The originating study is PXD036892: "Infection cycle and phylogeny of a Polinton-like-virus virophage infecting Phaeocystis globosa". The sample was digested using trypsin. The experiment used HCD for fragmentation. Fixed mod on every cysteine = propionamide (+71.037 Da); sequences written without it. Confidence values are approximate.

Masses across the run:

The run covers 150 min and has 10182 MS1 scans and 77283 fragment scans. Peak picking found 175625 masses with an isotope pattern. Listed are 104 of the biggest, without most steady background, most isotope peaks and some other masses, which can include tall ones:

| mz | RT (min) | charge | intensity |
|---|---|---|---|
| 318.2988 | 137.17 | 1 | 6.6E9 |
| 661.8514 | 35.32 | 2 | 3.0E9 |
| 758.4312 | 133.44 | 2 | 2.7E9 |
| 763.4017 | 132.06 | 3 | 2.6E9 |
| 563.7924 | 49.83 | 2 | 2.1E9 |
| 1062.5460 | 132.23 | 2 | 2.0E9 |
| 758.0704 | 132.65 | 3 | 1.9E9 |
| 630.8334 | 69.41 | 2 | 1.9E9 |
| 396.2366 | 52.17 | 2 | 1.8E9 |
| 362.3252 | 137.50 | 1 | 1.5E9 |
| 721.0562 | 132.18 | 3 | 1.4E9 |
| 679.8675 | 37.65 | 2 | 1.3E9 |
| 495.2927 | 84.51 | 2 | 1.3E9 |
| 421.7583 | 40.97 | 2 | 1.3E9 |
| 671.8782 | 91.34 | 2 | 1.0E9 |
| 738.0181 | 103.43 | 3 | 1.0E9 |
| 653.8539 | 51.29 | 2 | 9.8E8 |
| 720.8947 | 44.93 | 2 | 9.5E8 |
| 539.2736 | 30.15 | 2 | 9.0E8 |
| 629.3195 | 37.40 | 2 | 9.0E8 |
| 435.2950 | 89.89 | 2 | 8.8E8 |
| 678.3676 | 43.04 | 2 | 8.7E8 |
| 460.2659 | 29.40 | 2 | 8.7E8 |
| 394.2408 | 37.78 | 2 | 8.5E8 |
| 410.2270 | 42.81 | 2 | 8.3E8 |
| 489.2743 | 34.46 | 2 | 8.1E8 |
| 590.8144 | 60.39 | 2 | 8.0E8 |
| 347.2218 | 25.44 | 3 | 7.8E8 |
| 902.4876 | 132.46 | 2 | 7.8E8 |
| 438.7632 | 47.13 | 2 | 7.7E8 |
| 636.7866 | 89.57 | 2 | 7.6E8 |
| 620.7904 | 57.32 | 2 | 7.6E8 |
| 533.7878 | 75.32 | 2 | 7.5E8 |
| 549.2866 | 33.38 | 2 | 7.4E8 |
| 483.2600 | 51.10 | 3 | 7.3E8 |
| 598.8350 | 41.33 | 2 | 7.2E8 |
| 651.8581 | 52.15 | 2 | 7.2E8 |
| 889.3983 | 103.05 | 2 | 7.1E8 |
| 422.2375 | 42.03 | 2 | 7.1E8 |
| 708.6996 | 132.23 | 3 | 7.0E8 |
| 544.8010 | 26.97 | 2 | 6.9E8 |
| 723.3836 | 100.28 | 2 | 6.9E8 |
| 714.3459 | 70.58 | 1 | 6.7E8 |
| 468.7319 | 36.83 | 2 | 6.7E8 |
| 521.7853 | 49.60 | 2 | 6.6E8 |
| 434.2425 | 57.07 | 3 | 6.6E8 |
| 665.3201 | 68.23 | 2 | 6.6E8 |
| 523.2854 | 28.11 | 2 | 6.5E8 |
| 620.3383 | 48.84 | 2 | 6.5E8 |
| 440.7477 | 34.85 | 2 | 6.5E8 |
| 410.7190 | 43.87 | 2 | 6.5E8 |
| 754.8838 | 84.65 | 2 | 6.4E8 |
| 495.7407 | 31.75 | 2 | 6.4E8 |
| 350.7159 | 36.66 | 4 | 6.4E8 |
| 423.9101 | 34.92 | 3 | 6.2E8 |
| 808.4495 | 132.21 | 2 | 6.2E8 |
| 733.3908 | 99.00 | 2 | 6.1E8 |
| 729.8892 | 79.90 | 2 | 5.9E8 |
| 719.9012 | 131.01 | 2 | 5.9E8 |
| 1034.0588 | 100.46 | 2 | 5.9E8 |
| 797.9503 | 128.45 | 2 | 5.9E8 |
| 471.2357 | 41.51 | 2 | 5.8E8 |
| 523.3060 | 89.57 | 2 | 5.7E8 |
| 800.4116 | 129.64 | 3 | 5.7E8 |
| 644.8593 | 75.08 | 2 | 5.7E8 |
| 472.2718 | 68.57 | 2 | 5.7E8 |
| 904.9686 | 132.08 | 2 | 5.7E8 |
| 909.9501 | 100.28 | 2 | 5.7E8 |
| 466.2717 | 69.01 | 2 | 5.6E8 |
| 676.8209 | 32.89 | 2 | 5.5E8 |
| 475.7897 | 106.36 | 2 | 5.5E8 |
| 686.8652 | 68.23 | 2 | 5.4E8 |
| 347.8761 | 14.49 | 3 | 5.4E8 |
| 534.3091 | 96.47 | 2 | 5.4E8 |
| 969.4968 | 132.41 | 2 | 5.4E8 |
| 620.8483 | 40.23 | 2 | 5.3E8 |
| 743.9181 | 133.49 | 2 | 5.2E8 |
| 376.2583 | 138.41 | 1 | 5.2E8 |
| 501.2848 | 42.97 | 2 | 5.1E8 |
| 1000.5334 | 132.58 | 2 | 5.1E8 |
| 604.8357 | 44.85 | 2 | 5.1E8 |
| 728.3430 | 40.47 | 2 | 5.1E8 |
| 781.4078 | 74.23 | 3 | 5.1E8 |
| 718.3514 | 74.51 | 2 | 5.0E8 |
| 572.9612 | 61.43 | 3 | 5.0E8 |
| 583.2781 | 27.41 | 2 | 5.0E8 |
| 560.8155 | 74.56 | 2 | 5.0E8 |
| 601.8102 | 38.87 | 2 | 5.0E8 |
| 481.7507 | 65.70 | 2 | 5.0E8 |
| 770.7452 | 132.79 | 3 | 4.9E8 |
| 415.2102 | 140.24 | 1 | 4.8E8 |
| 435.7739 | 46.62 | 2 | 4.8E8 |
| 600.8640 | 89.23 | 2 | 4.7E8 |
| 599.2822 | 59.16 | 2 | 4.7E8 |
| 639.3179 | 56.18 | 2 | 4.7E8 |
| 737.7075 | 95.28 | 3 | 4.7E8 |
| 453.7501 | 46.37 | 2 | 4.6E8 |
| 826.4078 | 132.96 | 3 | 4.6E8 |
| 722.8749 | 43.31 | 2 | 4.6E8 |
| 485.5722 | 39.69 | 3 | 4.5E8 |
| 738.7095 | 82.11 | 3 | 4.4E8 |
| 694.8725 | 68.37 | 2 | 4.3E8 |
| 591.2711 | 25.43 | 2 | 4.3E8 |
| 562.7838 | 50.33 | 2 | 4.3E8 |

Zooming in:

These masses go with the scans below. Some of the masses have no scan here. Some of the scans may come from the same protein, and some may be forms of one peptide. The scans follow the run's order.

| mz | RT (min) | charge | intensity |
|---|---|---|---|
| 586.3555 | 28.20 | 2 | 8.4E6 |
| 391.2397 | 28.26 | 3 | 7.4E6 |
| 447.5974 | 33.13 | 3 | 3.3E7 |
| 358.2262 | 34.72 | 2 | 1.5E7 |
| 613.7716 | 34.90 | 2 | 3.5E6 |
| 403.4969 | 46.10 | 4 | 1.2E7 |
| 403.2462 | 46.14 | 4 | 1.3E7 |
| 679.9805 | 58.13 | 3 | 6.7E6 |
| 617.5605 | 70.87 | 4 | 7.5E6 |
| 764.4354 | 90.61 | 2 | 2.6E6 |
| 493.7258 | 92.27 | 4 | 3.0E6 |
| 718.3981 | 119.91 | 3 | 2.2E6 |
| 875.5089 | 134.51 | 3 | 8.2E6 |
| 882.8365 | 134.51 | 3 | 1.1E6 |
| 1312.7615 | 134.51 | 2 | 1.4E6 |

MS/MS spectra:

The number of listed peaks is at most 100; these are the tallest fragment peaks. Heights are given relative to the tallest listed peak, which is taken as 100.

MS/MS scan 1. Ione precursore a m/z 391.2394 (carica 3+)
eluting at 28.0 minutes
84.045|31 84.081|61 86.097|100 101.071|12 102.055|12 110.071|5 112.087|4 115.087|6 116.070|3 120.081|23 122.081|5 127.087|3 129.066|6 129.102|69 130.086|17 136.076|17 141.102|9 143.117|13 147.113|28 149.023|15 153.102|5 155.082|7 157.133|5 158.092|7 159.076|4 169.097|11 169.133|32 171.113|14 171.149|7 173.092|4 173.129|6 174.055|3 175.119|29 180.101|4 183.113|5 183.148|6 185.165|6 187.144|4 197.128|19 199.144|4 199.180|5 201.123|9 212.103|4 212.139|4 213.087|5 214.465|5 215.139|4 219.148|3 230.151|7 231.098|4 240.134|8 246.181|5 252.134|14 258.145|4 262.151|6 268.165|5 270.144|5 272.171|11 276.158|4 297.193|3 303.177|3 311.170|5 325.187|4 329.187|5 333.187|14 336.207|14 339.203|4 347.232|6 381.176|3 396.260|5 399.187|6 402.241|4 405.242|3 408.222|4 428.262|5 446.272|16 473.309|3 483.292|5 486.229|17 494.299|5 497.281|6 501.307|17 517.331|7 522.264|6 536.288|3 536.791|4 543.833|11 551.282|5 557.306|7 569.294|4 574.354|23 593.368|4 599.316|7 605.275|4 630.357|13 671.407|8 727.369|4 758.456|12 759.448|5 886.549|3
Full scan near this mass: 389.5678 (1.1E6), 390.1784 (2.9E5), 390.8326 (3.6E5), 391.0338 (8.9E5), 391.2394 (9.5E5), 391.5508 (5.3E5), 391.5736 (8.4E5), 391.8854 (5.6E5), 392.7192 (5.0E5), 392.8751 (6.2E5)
Peaks accounted for:
- y1, 147.113
- y2, 246.181
- y3, 347.232
- y5, 517.331
- y6, 574.354
- y7, 671.407
- y7++, 336.207
- b5, 501.307
- y1-H2O, 129.102
- y1-NH3, 130.086
- b4-H2O, 396.260
- b5-H2O, 483.292
- a5, 473.309
- int. PGG, 212.103
- int. PGGL, 325.187
- immonium K-NH3, 84.081
- immonium L/I, 86.097
First choice: KVVSSPGGLTVK
ID confidence: firm
Next best: none in contention
Protein: Large ribosomal subunit protein uL15/eL18 domain-containing protein (PANT1444_LOCUS17886, A0A7S0HXP0, Phaeocystis antarctica)

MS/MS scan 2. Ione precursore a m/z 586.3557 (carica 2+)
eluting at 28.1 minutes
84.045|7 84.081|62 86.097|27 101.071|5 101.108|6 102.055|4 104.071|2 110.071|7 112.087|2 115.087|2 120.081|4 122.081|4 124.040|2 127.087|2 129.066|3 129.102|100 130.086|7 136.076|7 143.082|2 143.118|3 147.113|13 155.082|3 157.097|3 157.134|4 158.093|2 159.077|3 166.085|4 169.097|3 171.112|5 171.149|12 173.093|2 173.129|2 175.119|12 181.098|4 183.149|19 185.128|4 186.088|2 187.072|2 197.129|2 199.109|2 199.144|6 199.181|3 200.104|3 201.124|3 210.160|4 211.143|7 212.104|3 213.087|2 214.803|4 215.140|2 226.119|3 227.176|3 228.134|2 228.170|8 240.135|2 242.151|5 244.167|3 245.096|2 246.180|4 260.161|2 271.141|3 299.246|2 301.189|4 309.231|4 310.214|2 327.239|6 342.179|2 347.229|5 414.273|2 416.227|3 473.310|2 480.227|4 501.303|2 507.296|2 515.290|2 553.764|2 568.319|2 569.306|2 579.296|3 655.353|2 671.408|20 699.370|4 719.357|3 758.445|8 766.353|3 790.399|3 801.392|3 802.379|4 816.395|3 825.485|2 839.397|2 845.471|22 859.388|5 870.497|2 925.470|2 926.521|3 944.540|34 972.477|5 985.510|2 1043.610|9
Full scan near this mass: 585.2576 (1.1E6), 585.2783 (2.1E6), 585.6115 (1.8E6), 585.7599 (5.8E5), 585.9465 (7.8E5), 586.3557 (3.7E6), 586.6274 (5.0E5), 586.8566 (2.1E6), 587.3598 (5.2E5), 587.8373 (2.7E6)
Same neutral mass as scan 1, at another charge and at about the same time. The peaks in common include scan 1's b5, y1, y2, y3 and y7.
Peaks accounted for:
- y1, 147.113
- y2, 246.180
- y3, 347.229
- y7, 671.408
- y8, 758.445
- y9, 845.471
- y10, 944.540
- y11, 1043.610
- b2, 228.170
- b3, 327.239
- b4, 414.273
- b5, 501.303
- b9, 825.485
- y1-H2O, 129.102
- y1-NH3, 130.086
- b2-H2O, 210.160
- b2-NH3, 211.143
- b3-H2O, 309.231
- b3-NH3, 310.214
- a1, 101.108
- a3, 299.246
- a5, 473.310
- int. PGG, 212.104
- int. GGL, 228.134
- immonium K-NH3, 84.081
- immonium L/I, 86.097
First choice: KVVSSPGGLTVK
ID confidence: firm
Next best: none in contention
Protein: Large ribosomal subunit protein uL15/eL18 domain-containing protein (PANT1444_LOCUS17886, A0A7S0HXP0, Phaeocystis antarctica)

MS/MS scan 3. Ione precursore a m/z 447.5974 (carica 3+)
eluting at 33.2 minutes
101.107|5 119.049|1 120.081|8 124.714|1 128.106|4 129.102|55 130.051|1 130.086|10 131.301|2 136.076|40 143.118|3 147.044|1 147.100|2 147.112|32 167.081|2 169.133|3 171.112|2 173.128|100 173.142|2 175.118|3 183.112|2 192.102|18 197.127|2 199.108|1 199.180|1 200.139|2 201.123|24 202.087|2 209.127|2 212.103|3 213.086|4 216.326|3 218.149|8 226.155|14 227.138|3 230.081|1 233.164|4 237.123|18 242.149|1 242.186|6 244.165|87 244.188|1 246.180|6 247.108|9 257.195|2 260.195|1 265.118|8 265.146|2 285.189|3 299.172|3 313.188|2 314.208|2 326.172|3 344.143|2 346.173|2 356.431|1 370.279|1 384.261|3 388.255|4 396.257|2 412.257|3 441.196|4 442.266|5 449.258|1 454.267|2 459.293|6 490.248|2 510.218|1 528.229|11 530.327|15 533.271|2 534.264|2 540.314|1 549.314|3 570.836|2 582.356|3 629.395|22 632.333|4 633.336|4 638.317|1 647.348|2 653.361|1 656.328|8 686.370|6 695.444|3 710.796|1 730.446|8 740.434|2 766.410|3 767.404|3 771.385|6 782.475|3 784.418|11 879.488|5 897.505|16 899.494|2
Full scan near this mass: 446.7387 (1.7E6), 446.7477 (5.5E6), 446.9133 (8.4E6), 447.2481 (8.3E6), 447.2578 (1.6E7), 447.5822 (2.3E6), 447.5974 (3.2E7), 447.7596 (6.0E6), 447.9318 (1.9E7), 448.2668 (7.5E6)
Peaks accounted for:
- y1, 147.112
- y2, 244.165
- y7, 771.385
- y10++, 570.836
- b2, 201.123
- b3, 314.208
- b7, 782.475
- b10++, 549.314
- y1-H2O, 129.102
- y1-NH3, 130.086
- y2-H2O, 226.155
- y2-NH3, 227.138
- y6-H2O, 656.328
- b2-H2O, 183.112
- b10-H2O++, 540.314
- a2, 173.128
- int. PDL, 326.172
- int. LKK, 370.279
- int. KPDL, 454.267
- int. PDLSD, 528.229
- immonium K, 101.107
First choice: SILKKPDLSDPK
ID confidence: good
Next best: none in contention
Protein: Cytochrome b6-f complex subunit 4 (petD, G9FI89, Phaeocystis antarctica)

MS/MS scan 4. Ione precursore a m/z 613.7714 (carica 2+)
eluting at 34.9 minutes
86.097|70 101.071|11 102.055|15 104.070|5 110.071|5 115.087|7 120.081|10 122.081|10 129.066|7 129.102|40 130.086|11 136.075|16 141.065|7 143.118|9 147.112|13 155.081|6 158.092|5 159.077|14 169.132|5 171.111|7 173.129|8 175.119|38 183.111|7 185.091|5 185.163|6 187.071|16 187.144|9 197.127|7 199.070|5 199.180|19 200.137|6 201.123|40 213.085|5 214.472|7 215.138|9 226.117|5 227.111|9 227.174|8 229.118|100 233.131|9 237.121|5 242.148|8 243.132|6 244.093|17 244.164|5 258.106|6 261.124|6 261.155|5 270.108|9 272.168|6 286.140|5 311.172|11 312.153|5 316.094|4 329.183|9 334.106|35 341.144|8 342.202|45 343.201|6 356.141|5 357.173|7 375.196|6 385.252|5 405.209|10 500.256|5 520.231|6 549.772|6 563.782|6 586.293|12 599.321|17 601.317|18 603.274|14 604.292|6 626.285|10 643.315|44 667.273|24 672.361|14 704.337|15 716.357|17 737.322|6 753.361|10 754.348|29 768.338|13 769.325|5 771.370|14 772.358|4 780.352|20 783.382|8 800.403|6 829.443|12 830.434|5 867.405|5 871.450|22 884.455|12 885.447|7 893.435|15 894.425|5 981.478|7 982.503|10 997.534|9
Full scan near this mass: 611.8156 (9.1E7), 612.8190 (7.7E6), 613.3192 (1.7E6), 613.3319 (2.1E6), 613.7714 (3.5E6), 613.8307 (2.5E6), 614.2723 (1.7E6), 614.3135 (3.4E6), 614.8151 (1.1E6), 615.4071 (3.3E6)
Peaks accounted for:
- y1, 175.119
- y3, 405.209
- y4, 520.231
- y5, 667.273
- y6, 780.352
- y7, 893.435
- b2, 187.071
- b3, 334.106
- y1-NH3, 158.092
- y5-CH4SO, 603.274
- y6-CH4SO, 716.357
- y7-CH4SO, 829.443
- b3-CH4SO, 270.108
- b3-H2O, 316.094
- b6-CH4SO, 643.315
- a2, 159.077
- immonium L/I, 86.097
- immonium E, 102.055
First choice: DAM(ox)LIM(ox)DTER
ID confidence: firm
Next best: none in contention
Protein: Vacuolar import/degradation Vid27 C-terminal domain-containing protein (PANT1444_LOCUS4900, A0A7S0E7K4, Phaeocystis antarctica)

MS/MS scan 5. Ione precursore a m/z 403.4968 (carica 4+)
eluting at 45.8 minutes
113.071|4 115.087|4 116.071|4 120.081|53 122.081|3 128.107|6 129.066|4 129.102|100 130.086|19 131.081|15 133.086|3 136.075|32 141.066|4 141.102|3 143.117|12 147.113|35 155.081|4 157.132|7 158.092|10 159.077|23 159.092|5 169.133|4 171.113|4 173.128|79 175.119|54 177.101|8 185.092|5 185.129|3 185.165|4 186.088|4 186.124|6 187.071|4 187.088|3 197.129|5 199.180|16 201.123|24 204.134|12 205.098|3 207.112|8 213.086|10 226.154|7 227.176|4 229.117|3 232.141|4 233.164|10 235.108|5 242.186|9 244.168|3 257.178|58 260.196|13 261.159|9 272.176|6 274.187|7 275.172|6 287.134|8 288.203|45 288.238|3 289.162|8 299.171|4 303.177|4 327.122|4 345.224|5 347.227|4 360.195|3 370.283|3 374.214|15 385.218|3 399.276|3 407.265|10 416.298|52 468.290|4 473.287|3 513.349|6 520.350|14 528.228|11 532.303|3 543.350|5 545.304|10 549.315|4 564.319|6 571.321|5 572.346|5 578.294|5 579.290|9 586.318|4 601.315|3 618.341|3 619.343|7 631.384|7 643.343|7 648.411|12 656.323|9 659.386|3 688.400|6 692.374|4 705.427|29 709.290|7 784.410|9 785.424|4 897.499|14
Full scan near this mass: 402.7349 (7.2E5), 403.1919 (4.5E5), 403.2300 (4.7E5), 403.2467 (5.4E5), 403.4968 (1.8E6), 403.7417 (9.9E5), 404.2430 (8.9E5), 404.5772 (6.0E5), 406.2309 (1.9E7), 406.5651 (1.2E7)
Peaks accounted for:
- y1, 175.119
- y2, 288.203
- y3, 416.298
- y4, 513.349
- y4++, 257.178
- y12++, 705.427
- b2, 201.123
- b10++, 549.315
- y1-NH3, 158.092
- y3-NH3, 399.276
- a2, 173.128
- int. LKK, 370.283
- int. PDLSD, 528.228
First choice: SILKKPDLSDPKLR selected as M+1
ID confidence: tentative
Next best: none in contention
Protein: Cytochrome b6-f complex subunit 4 (petD, G9FI89, Phaeocystis antarctica), if the peptide is right

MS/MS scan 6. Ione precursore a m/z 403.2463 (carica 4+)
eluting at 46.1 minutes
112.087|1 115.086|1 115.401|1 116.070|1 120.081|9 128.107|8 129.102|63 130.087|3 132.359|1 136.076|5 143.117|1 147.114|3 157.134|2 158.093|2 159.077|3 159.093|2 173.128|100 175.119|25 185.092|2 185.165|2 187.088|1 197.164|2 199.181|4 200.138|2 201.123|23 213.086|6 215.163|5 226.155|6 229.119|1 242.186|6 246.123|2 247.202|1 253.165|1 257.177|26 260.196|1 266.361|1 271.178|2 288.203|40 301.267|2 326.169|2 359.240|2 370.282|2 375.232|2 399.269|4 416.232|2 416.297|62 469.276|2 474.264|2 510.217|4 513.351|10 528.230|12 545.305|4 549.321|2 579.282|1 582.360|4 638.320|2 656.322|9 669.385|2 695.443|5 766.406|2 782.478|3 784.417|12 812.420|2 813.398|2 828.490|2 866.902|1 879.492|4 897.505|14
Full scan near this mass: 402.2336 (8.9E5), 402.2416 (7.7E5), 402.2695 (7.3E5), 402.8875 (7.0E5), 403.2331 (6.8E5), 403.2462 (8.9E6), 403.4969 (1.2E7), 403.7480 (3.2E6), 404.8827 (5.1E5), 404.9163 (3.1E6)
Against scan 3, this peptide measures about 269.19 Da heavier. Shared peaks include scan 3's b2, b7 and b10++. Shifted by that mass: scan 3's y1 to 416.297 (y3 here), y2 to 513.351 (y4 here).
Peaks accounted for:
- y1, 175.119
- y2, 288.203
- y3, 416.297
- y4, 513.351
- y4++, 257.177
- y7, 828.490
- b2, 201.123
- b7, 782.478
- b10++, 549.321
- y1-NH3, 158.093
- y2-NH3, 271.178
- y3-NH3, 399.269
- y3-NH3++, 200.138
- a2, 173.128
- int. PD-CO, 185.092
- int. PD, 213.086
- int. KP, 226.155
- int. DL, 229.119
- int. LK, 242.186
- int. PDL, 326.169
- int. LKK, 370.282
- int. KKPD, 469.276
- int. PDLSD, 528.230
- immonium R-NH3, 112.087
First choice: SILKKPDLSDPKLR
ID confidence: fair
Next best: none in contention
Protein: Cytochrome b6-f complex subunit 4 (petD, G9FI89, Phaeocystis antarctica), if the peptide is right

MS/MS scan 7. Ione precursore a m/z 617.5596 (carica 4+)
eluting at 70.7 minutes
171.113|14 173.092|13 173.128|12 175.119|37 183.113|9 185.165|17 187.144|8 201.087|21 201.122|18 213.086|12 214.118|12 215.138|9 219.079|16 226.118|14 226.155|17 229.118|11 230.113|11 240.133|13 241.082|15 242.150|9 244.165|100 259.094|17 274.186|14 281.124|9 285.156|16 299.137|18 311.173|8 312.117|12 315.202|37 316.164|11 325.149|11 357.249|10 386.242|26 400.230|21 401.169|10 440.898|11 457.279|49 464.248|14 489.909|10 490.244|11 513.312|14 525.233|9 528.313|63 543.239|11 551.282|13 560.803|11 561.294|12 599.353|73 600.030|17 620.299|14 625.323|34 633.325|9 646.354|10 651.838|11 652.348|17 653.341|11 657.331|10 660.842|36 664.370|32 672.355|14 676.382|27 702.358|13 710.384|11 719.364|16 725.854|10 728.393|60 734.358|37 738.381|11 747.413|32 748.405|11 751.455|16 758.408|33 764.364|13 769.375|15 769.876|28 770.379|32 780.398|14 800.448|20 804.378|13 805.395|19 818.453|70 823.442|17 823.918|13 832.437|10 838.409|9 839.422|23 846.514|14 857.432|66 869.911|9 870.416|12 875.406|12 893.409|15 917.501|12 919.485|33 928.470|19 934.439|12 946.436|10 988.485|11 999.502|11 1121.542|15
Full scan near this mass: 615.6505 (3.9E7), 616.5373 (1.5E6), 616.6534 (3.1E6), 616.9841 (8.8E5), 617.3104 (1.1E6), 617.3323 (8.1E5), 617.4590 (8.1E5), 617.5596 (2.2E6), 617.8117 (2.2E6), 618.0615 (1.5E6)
Peaks accounted for: no ion series assigned
First choice: unidentified

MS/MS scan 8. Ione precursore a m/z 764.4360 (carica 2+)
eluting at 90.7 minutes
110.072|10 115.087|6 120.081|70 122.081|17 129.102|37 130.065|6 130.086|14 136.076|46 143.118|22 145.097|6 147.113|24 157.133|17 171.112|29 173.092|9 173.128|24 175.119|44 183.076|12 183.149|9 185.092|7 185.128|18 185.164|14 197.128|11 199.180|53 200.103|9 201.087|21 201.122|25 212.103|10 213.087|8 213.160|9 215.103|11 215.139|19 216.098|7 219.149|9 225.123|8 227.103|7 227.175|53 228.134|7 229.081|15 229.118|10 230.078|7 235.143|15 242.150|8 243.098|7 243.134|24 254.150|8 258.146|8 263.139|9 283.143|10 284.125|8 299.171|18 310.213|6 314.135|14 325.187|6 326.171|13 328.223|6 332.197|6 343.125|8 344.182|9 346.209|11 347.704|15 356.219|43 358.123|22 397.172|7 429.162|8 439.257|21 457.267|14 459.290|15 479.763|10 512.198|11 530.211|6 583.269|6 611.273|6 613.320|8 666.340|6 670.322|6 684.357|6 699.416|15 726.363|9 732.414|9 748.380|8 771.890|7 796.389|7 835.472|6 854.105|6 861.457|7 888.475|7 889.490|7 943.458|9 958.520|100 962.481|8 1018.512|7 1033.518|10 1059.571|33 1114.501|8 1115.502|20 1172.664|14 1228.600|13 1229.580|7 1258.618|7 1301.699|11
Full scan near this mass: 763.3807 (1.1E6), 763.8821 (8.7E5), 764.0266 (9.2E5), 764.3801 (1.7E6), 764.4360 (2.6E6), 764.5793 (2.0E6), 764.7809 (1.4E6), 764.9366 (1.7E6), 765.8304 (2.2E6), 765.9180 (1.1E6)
Peaks accounted for:
- y1, 147.113
- y3, 346.209
- y4, 459.290
- y7, 732.414
- y8, 861.457
- y9, 958.520
- y9++, 479.763
- y10, 1059.571
- y11, 1172.664
- y12, 1301.699
- b2, 227.175
- b3, 356.219
- y1-H2O, 129.102
- y1-NH3, 130.086
- y2-NH3, 258.146
- a2, 199.180
- a3, 328.223
- int. PES, 314.135
- int. ELT-H2O, 326.171
- int. ELT, 344.182
- int. LELT, 457.267
- int. PESSVL, 613.320
First choice: ILELTPESSVLAQK
ID confidence: firm
Next best: none in contention
Protein: tRNA-guanine(15) transglycosylase-like domain-containing protein (PANT1444_LOCUS14375, A0A7S0HUH4, Phaeocystis antarctica)

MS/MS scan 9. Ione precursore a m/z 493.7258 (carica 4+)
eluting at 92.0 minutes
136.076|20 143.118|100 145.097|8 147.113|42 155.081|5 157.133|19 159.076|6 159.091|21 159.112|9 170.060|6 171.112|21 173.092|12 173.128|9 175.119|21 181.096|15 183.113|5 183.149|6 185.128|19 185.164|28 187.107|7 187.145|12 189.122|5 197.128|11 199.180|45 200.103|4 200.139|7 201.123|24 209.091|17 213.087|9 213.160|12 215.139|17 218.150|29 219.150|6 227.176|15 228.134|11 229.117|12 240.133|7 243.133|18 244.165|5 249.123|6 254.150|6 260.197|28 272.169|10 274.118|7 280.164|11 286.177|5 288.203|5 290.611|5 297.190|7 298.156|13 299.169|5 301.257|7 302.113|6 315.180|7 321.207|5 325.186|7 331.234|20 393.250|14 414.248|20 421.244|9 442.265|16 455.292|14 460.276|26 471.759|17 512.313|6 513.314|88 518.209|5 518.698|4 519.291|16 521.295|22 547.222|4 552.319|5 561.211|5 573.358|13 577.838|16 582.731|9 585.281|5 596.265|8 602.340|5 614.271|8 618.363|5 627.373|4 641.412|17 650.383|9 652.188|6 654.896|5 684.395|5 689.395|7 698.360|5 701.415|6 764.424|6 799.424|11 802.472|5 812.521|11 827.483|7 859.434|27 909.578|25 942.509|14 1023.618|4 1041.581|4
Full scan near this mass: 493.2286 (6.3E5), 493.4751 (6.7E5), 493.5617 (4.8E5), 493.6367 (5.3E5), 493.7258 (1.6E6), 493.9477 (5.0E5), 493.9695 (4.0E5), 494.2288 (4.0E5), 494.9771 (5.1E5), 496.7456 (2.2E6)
Peaks accounted for: no ion series assigned
First choice: none found

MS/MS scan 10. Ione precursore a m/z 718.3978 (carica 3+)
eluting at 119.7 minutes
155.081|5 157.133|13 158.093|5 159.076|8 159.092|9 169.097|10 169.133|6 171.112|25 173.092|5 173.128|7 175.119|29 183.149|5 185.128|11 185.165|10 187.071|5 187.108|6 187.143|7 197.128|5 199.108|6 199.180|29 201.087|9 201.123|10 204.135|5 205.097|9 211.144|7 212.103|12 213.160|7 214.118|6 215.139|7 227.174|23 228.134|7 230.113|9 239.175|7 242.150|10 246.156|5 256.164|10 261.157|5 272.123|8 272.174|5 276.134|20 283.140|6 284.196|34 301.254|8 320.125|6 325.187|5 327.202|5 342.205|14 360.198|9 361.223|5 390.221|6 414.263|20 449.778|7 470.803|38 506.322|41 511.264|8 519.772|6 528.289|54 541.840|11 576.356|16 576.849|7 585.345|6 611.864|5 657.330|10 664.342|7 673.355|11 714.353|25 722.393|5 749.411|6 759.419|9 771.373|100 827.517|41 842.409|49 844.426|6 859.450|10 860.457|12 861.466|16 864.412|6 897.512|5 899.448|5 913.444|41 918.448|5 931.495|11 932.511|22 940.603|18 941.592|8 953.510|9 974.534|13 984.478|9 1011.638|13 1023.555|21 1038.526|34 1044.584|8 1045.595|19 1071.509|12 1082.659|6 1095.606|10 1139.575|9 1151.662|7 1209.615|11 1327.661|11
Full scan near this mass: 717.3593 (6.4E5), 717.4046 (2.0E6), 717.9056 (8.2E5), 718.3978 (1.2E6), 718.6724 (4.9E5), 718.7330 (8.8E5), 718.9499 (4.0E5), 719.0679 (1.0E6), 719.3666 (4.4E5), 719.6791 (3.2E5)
Peaks accounted for:
- y1, 175.119
- y2, 246.156
- y3, 360.198
- y5, 528.289
- y6, 657.330
- y7, 714.353
- y8, 771.373
- y9, 842.409
- y10, 913.444
- y11, 984.478
- y12, 1071.509
- b7, 827.517
- b7++, 414.263
- b8, 940.603
- b8++, 470.803
- b9, 1011.638
- b9++, 506.322
- b10, 1082.659
- b10++, 541.840
- b11++, 585.345
- b19++, 897.512
- y1-NH3, 158.093
- y5-NH3, 511.264
- b11-H2O++, 576.356
- b11-NH3++, 576.849
- b12-H2O++, 611.864
- int. LA-CO, 157.133
- int. AS, 159.076
- int. PA, 169.097
- int. PT-CO, 171.112
- int. LA, 185.128
- int. IV-CO, 185.165
- int. GE, 187.071
- int. TI-CO, 187.143
- int. TI-H2O, 197.128
- int. PT, 199.108
- int. LL-CO, 199.180
- int. AAS-H2O, 212.103
- int. IV, 213.160
- int. AAA, 214.118
- int. TI, 215.139
- int. LL, 227.174
- int. AAS, 230.113
- int. LAA, 256.164
- int. PAN, 283.140
First choice: FRPTIVLLAASAAAGGEPANAR
ID confidence: firm
Next best: none in contention
Protein: Uncharacterized protein (PANT1444_LOCUS11806, A0A7S0ESG3, Phaeocystis antarctica)

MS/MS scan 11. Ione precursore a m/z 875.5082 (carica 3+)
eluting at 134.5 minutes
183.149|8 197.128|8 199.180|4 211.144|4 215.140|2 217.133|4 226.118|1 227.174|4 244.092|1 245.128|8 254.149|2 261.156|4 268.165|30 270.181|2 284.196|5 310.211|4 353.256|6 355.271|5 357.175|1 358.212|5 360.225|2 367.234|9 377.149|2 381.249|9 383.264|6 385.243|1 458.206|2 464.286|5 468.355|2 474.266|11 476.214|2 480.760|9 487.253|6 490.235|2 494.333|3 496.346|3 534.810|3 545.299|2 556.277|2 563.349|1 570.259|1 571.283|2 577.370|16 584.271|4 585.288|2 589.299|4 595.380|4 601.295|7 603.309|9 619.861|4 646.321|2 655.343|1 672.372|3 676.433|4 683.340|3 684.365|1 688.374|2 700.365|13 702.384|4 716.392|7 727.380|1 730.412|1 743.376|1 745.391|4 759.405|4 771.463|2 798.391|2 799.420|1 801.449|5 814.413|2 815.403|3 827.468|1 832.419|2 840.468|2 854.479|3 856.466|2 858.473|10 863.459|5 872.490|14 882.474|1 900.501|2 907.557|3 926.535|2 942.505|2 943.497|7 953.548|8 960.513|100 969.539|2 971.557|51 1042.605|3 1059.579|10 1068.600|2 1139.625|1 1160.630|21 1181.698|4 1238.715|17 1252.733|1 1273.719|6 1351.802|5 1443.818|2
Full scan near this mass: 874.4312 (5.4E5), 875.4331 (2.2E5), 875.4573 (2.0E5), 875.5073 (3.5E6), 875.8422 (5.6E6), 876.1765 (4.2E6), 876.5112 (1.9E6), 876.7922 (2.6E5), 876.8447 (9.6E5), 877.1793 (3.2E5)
Peaks accounted for:
- y2, 261.156
- y3, 360.225
- y4, 474.266
- y5, 603.309
- y6, 716.392
- y7, 863.459
- y8, 960.513
- y8++, 480.760
- y9, 1059.579
- y10, 1160.630
- y11, 1273.719
- y13, 1443.818
- b2, 227.174
- b3, 284.196
- b4, 383.264
- b5, 496.346
- b7, 730.412
- b8, 801.449
- b9, 872.490
- b10, 971.557
- b11, 1068.600
- b12, 1181.698
- b13, 1238.715
- b14, 1351.802
- y8-H2O, 942.505
- y8-NH3, 943.497
- b9-H2O, 854.479
- b10-CH4SO, 907.557
- b10-H2O, 953.548
- a2, 199.180
- a4, 355.271
- a5, 468.355
- int. PI-CO, 183.149
- int. VP, 197.128
- int. PI, 211.144
- int. IT, 215.140
- int. PF-CO, 217.133
- int. EN, 244.092
- int. PF, 245.128
- int. AVP, 268.165
- int. LGV, 270.181
- int. VPI, 310.211
- int. IEN, 357.175
- int. PFI, 358.212
- int. VPIG, 367.234
- int. SM(ox)AA, 377.149
- int. AVPI, 381.249
- int. GLIT, 385.243
- int. PFIE, 487.253
- int. PIGLI, 494.333
- int. PIGLIT, 595.380
- int. PFIEN, 601.295
- int. PFIENV, 700.365
First choice: LLGVLSM(ox)AAVPIGLITVPFIENVNK
ID confidence: firm
Next best: none in contention
Protein: Cytochrome b6-f complex subunit 4 (petD, G9FI89, Phaeocystis antarctica)

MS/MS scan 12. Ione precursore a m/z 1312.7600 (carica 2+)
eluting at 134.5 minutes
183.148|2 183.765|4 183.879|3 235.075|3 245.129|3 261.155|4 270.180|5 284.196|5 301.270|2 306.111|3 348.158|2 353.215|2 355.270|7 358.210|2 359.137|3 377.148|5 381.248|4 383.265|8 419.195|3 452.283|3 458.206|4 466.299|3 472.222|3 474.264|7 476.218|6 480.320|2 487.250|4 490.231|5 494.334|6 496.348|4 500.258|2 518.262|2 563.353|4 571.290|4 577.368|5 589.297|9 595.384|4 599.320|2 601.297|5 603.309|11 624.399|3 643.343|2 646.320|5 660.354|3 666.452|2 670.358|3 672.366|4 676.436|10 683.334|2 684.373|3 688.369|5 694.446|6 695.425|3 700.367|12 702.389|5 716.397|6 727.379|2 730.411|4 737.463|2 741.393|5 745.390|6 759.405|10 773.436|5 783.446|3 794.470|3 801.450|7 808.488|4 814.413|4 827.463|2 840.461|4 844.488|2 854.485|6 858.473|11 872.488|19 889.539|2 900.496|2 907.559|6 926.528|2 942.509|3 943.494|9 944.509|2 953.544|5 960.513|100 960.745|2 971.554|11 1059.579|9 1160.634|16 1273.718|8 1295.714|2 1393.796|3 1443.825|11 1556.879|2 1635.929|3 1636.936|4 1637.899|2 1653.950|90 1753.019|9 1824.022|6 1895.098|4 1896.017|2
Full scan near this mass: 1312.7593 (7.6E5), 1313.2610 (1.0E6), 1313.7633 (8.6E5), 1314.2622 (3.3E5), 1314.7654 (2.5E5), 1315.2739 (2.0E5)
The same neutral mass as scan 11, at another charge and at about the same time. Shared peaks include that scan's y4, y5, y6, y8, y9, y10, y11 and y13.
Peaks accounted for:
- y2, 261.155
- y4, 474.264
- y5, 603.309
- y6, 716.397
- y8, 960.513
- y9, 1059.579
- y10, 1160.634
- y11, 1273.718
- y13, 1443.825
- y15, 1653.950
- y16, 1753.019
- y18, 1895.098
- b3, 284.196
- b4, 383.265
- b5, 496.348
- b7, 730.411
- b8, 801.450
- b9, 872.488
- b10, 971.554
- y8-H2O, 942.509
- y8-NH3, 943.494
- y15-H2O, 1635.929
- y15-NH3, 1636.936
- b8-H2O, 783.446
- b9-CH4SO, 808.488
- b9-H2O, 854.485
- b10-CH4SO, 907.559
- b10-H2O, 953.544
- a4, 355.270
- a9, 844.488
- int. SM(ox), 235.075
- int. PF, 245.129
- int. LGV, 270.180
- int. SM(ox)A, 306.111
- int. LSM(ox), 348.158
- int. PFI, 358.210
- int. SM(ox)AA, 377.148
- int. AVPI, 381.248
- int. LSM(ox)A, 419.195
- int. PFIE, 487.250
- int. PIGLI, 494.334
- int. PFIEN, 601.297
- int. PFIENV, 700.367
First choice: LLGVLSM(ox)AAVPIGLITVPFIENVNK
ID confidence: firm
Next best: none in contention
Protein: Cytochrome b6-f complex subunit 4 (petD, G9FI89, Phaeocystis antarctica)

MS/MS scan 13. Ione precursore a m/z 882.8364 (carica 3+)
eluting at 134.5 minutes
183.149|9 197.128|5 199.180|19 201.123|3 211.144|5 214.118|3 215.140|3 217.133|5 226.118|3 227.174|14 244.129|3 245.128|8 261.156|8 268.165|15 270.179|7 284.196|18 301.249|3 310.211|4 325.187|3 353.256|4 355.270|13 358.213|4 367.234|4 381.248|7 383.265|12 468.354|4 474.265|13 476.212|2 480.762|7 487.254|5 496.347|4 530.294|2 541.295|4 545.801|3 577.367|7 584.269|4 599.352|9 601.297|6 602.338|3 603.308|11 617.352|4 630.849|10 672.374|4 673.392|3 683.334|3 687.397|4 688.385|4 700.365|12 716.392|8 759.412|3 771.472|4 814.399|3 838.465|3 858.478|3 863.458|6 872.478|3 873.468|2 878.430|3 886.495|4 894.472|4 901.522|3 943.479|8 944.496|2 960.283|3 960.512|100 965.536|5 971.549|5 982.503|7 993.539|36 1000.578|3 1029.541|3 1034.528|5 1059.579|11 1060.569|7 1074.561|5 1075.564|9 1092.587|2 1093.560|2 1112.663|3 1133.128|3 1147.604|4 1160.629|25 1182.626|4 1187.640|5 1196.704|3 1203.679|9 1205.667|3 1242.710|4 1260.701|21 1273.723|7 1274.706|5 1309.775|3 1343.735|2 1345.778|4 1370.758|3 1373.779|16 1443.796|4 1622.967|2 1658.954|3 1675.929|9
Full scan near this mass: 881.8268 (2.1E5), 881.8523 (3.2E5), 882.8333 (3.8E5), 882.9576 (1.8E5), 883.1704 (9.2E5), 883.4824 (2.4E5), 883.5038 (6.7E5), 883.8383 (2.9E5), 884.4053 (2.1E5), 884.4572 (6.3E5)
Peaks accounted for: no ion series assigned
First choice: no peptide assigned

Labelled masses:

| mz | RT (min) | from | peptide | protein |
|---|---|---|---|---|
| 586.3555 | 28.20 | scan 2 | KVVSSPGGLTVK | Large ribosomal subunit protein uL15/eL18 domain-containing protein (A0A7S0HXP0) |
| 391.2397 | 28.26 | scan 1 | KVVSSPGGLTVK | Large ribosomal subunit protein uL15/eL18 domain-containing protein (A0A7S0HXP0) |
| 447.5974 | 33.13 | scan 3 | SILKKPDLSDPK | petD |
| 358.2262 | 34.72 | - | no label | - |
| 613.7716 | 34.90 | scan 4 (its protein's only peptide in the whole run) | DAM(ox)LIM(ox)DTER | Vacuolar import/degradation Vid27 C-terminal domain-containing protein (A0A7S0E7K4) (rests on one peptide) |
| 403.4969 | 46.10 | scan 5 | SILKKPDLSDPKLR selected as M+1 (uncertain) | petD, if the peptide is right |
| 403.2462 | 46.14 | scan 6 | SILKKPDLSDPKLR (uncertain) | petD, if the peptide is right |
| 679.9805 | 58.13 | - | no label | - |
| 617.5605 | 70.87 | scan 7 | no label | - |
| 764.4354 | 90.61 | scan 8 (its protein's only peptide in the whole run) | ILELTPESSVLAQK | tRNA-guanine(15) transglycosylase-like domain-containing protein (A0A7S0HUH4) (rests on one peptide) |
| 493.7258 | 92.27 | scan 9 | no label | - |
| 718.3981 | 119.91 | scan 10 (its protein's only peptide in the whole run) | FRPTIVLLAASAAAGGEPANAR | Uncharacterized protein (A0A7S0ESG3) (rests on one peptide) |
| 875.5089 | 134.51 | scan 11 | LLGVLSM(ox)AAVPIGLITVPFIENVNK | petD |
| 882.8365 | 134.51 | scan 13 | no label | - |
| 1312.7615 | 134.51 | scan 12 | LLGVLSM(ox)AAVPIGLITVPFIENVNK | petD |

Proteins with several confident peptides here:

- Scans 3, 11 and 12: 2 peptides of Cytochrome b6-f complex subunit 4 (petD, G9FI89, Phaeocystis antarctica). These scans cover residues 2-13 and 95-119 of its 160 residues. Scans 5 and 6 may belong here too.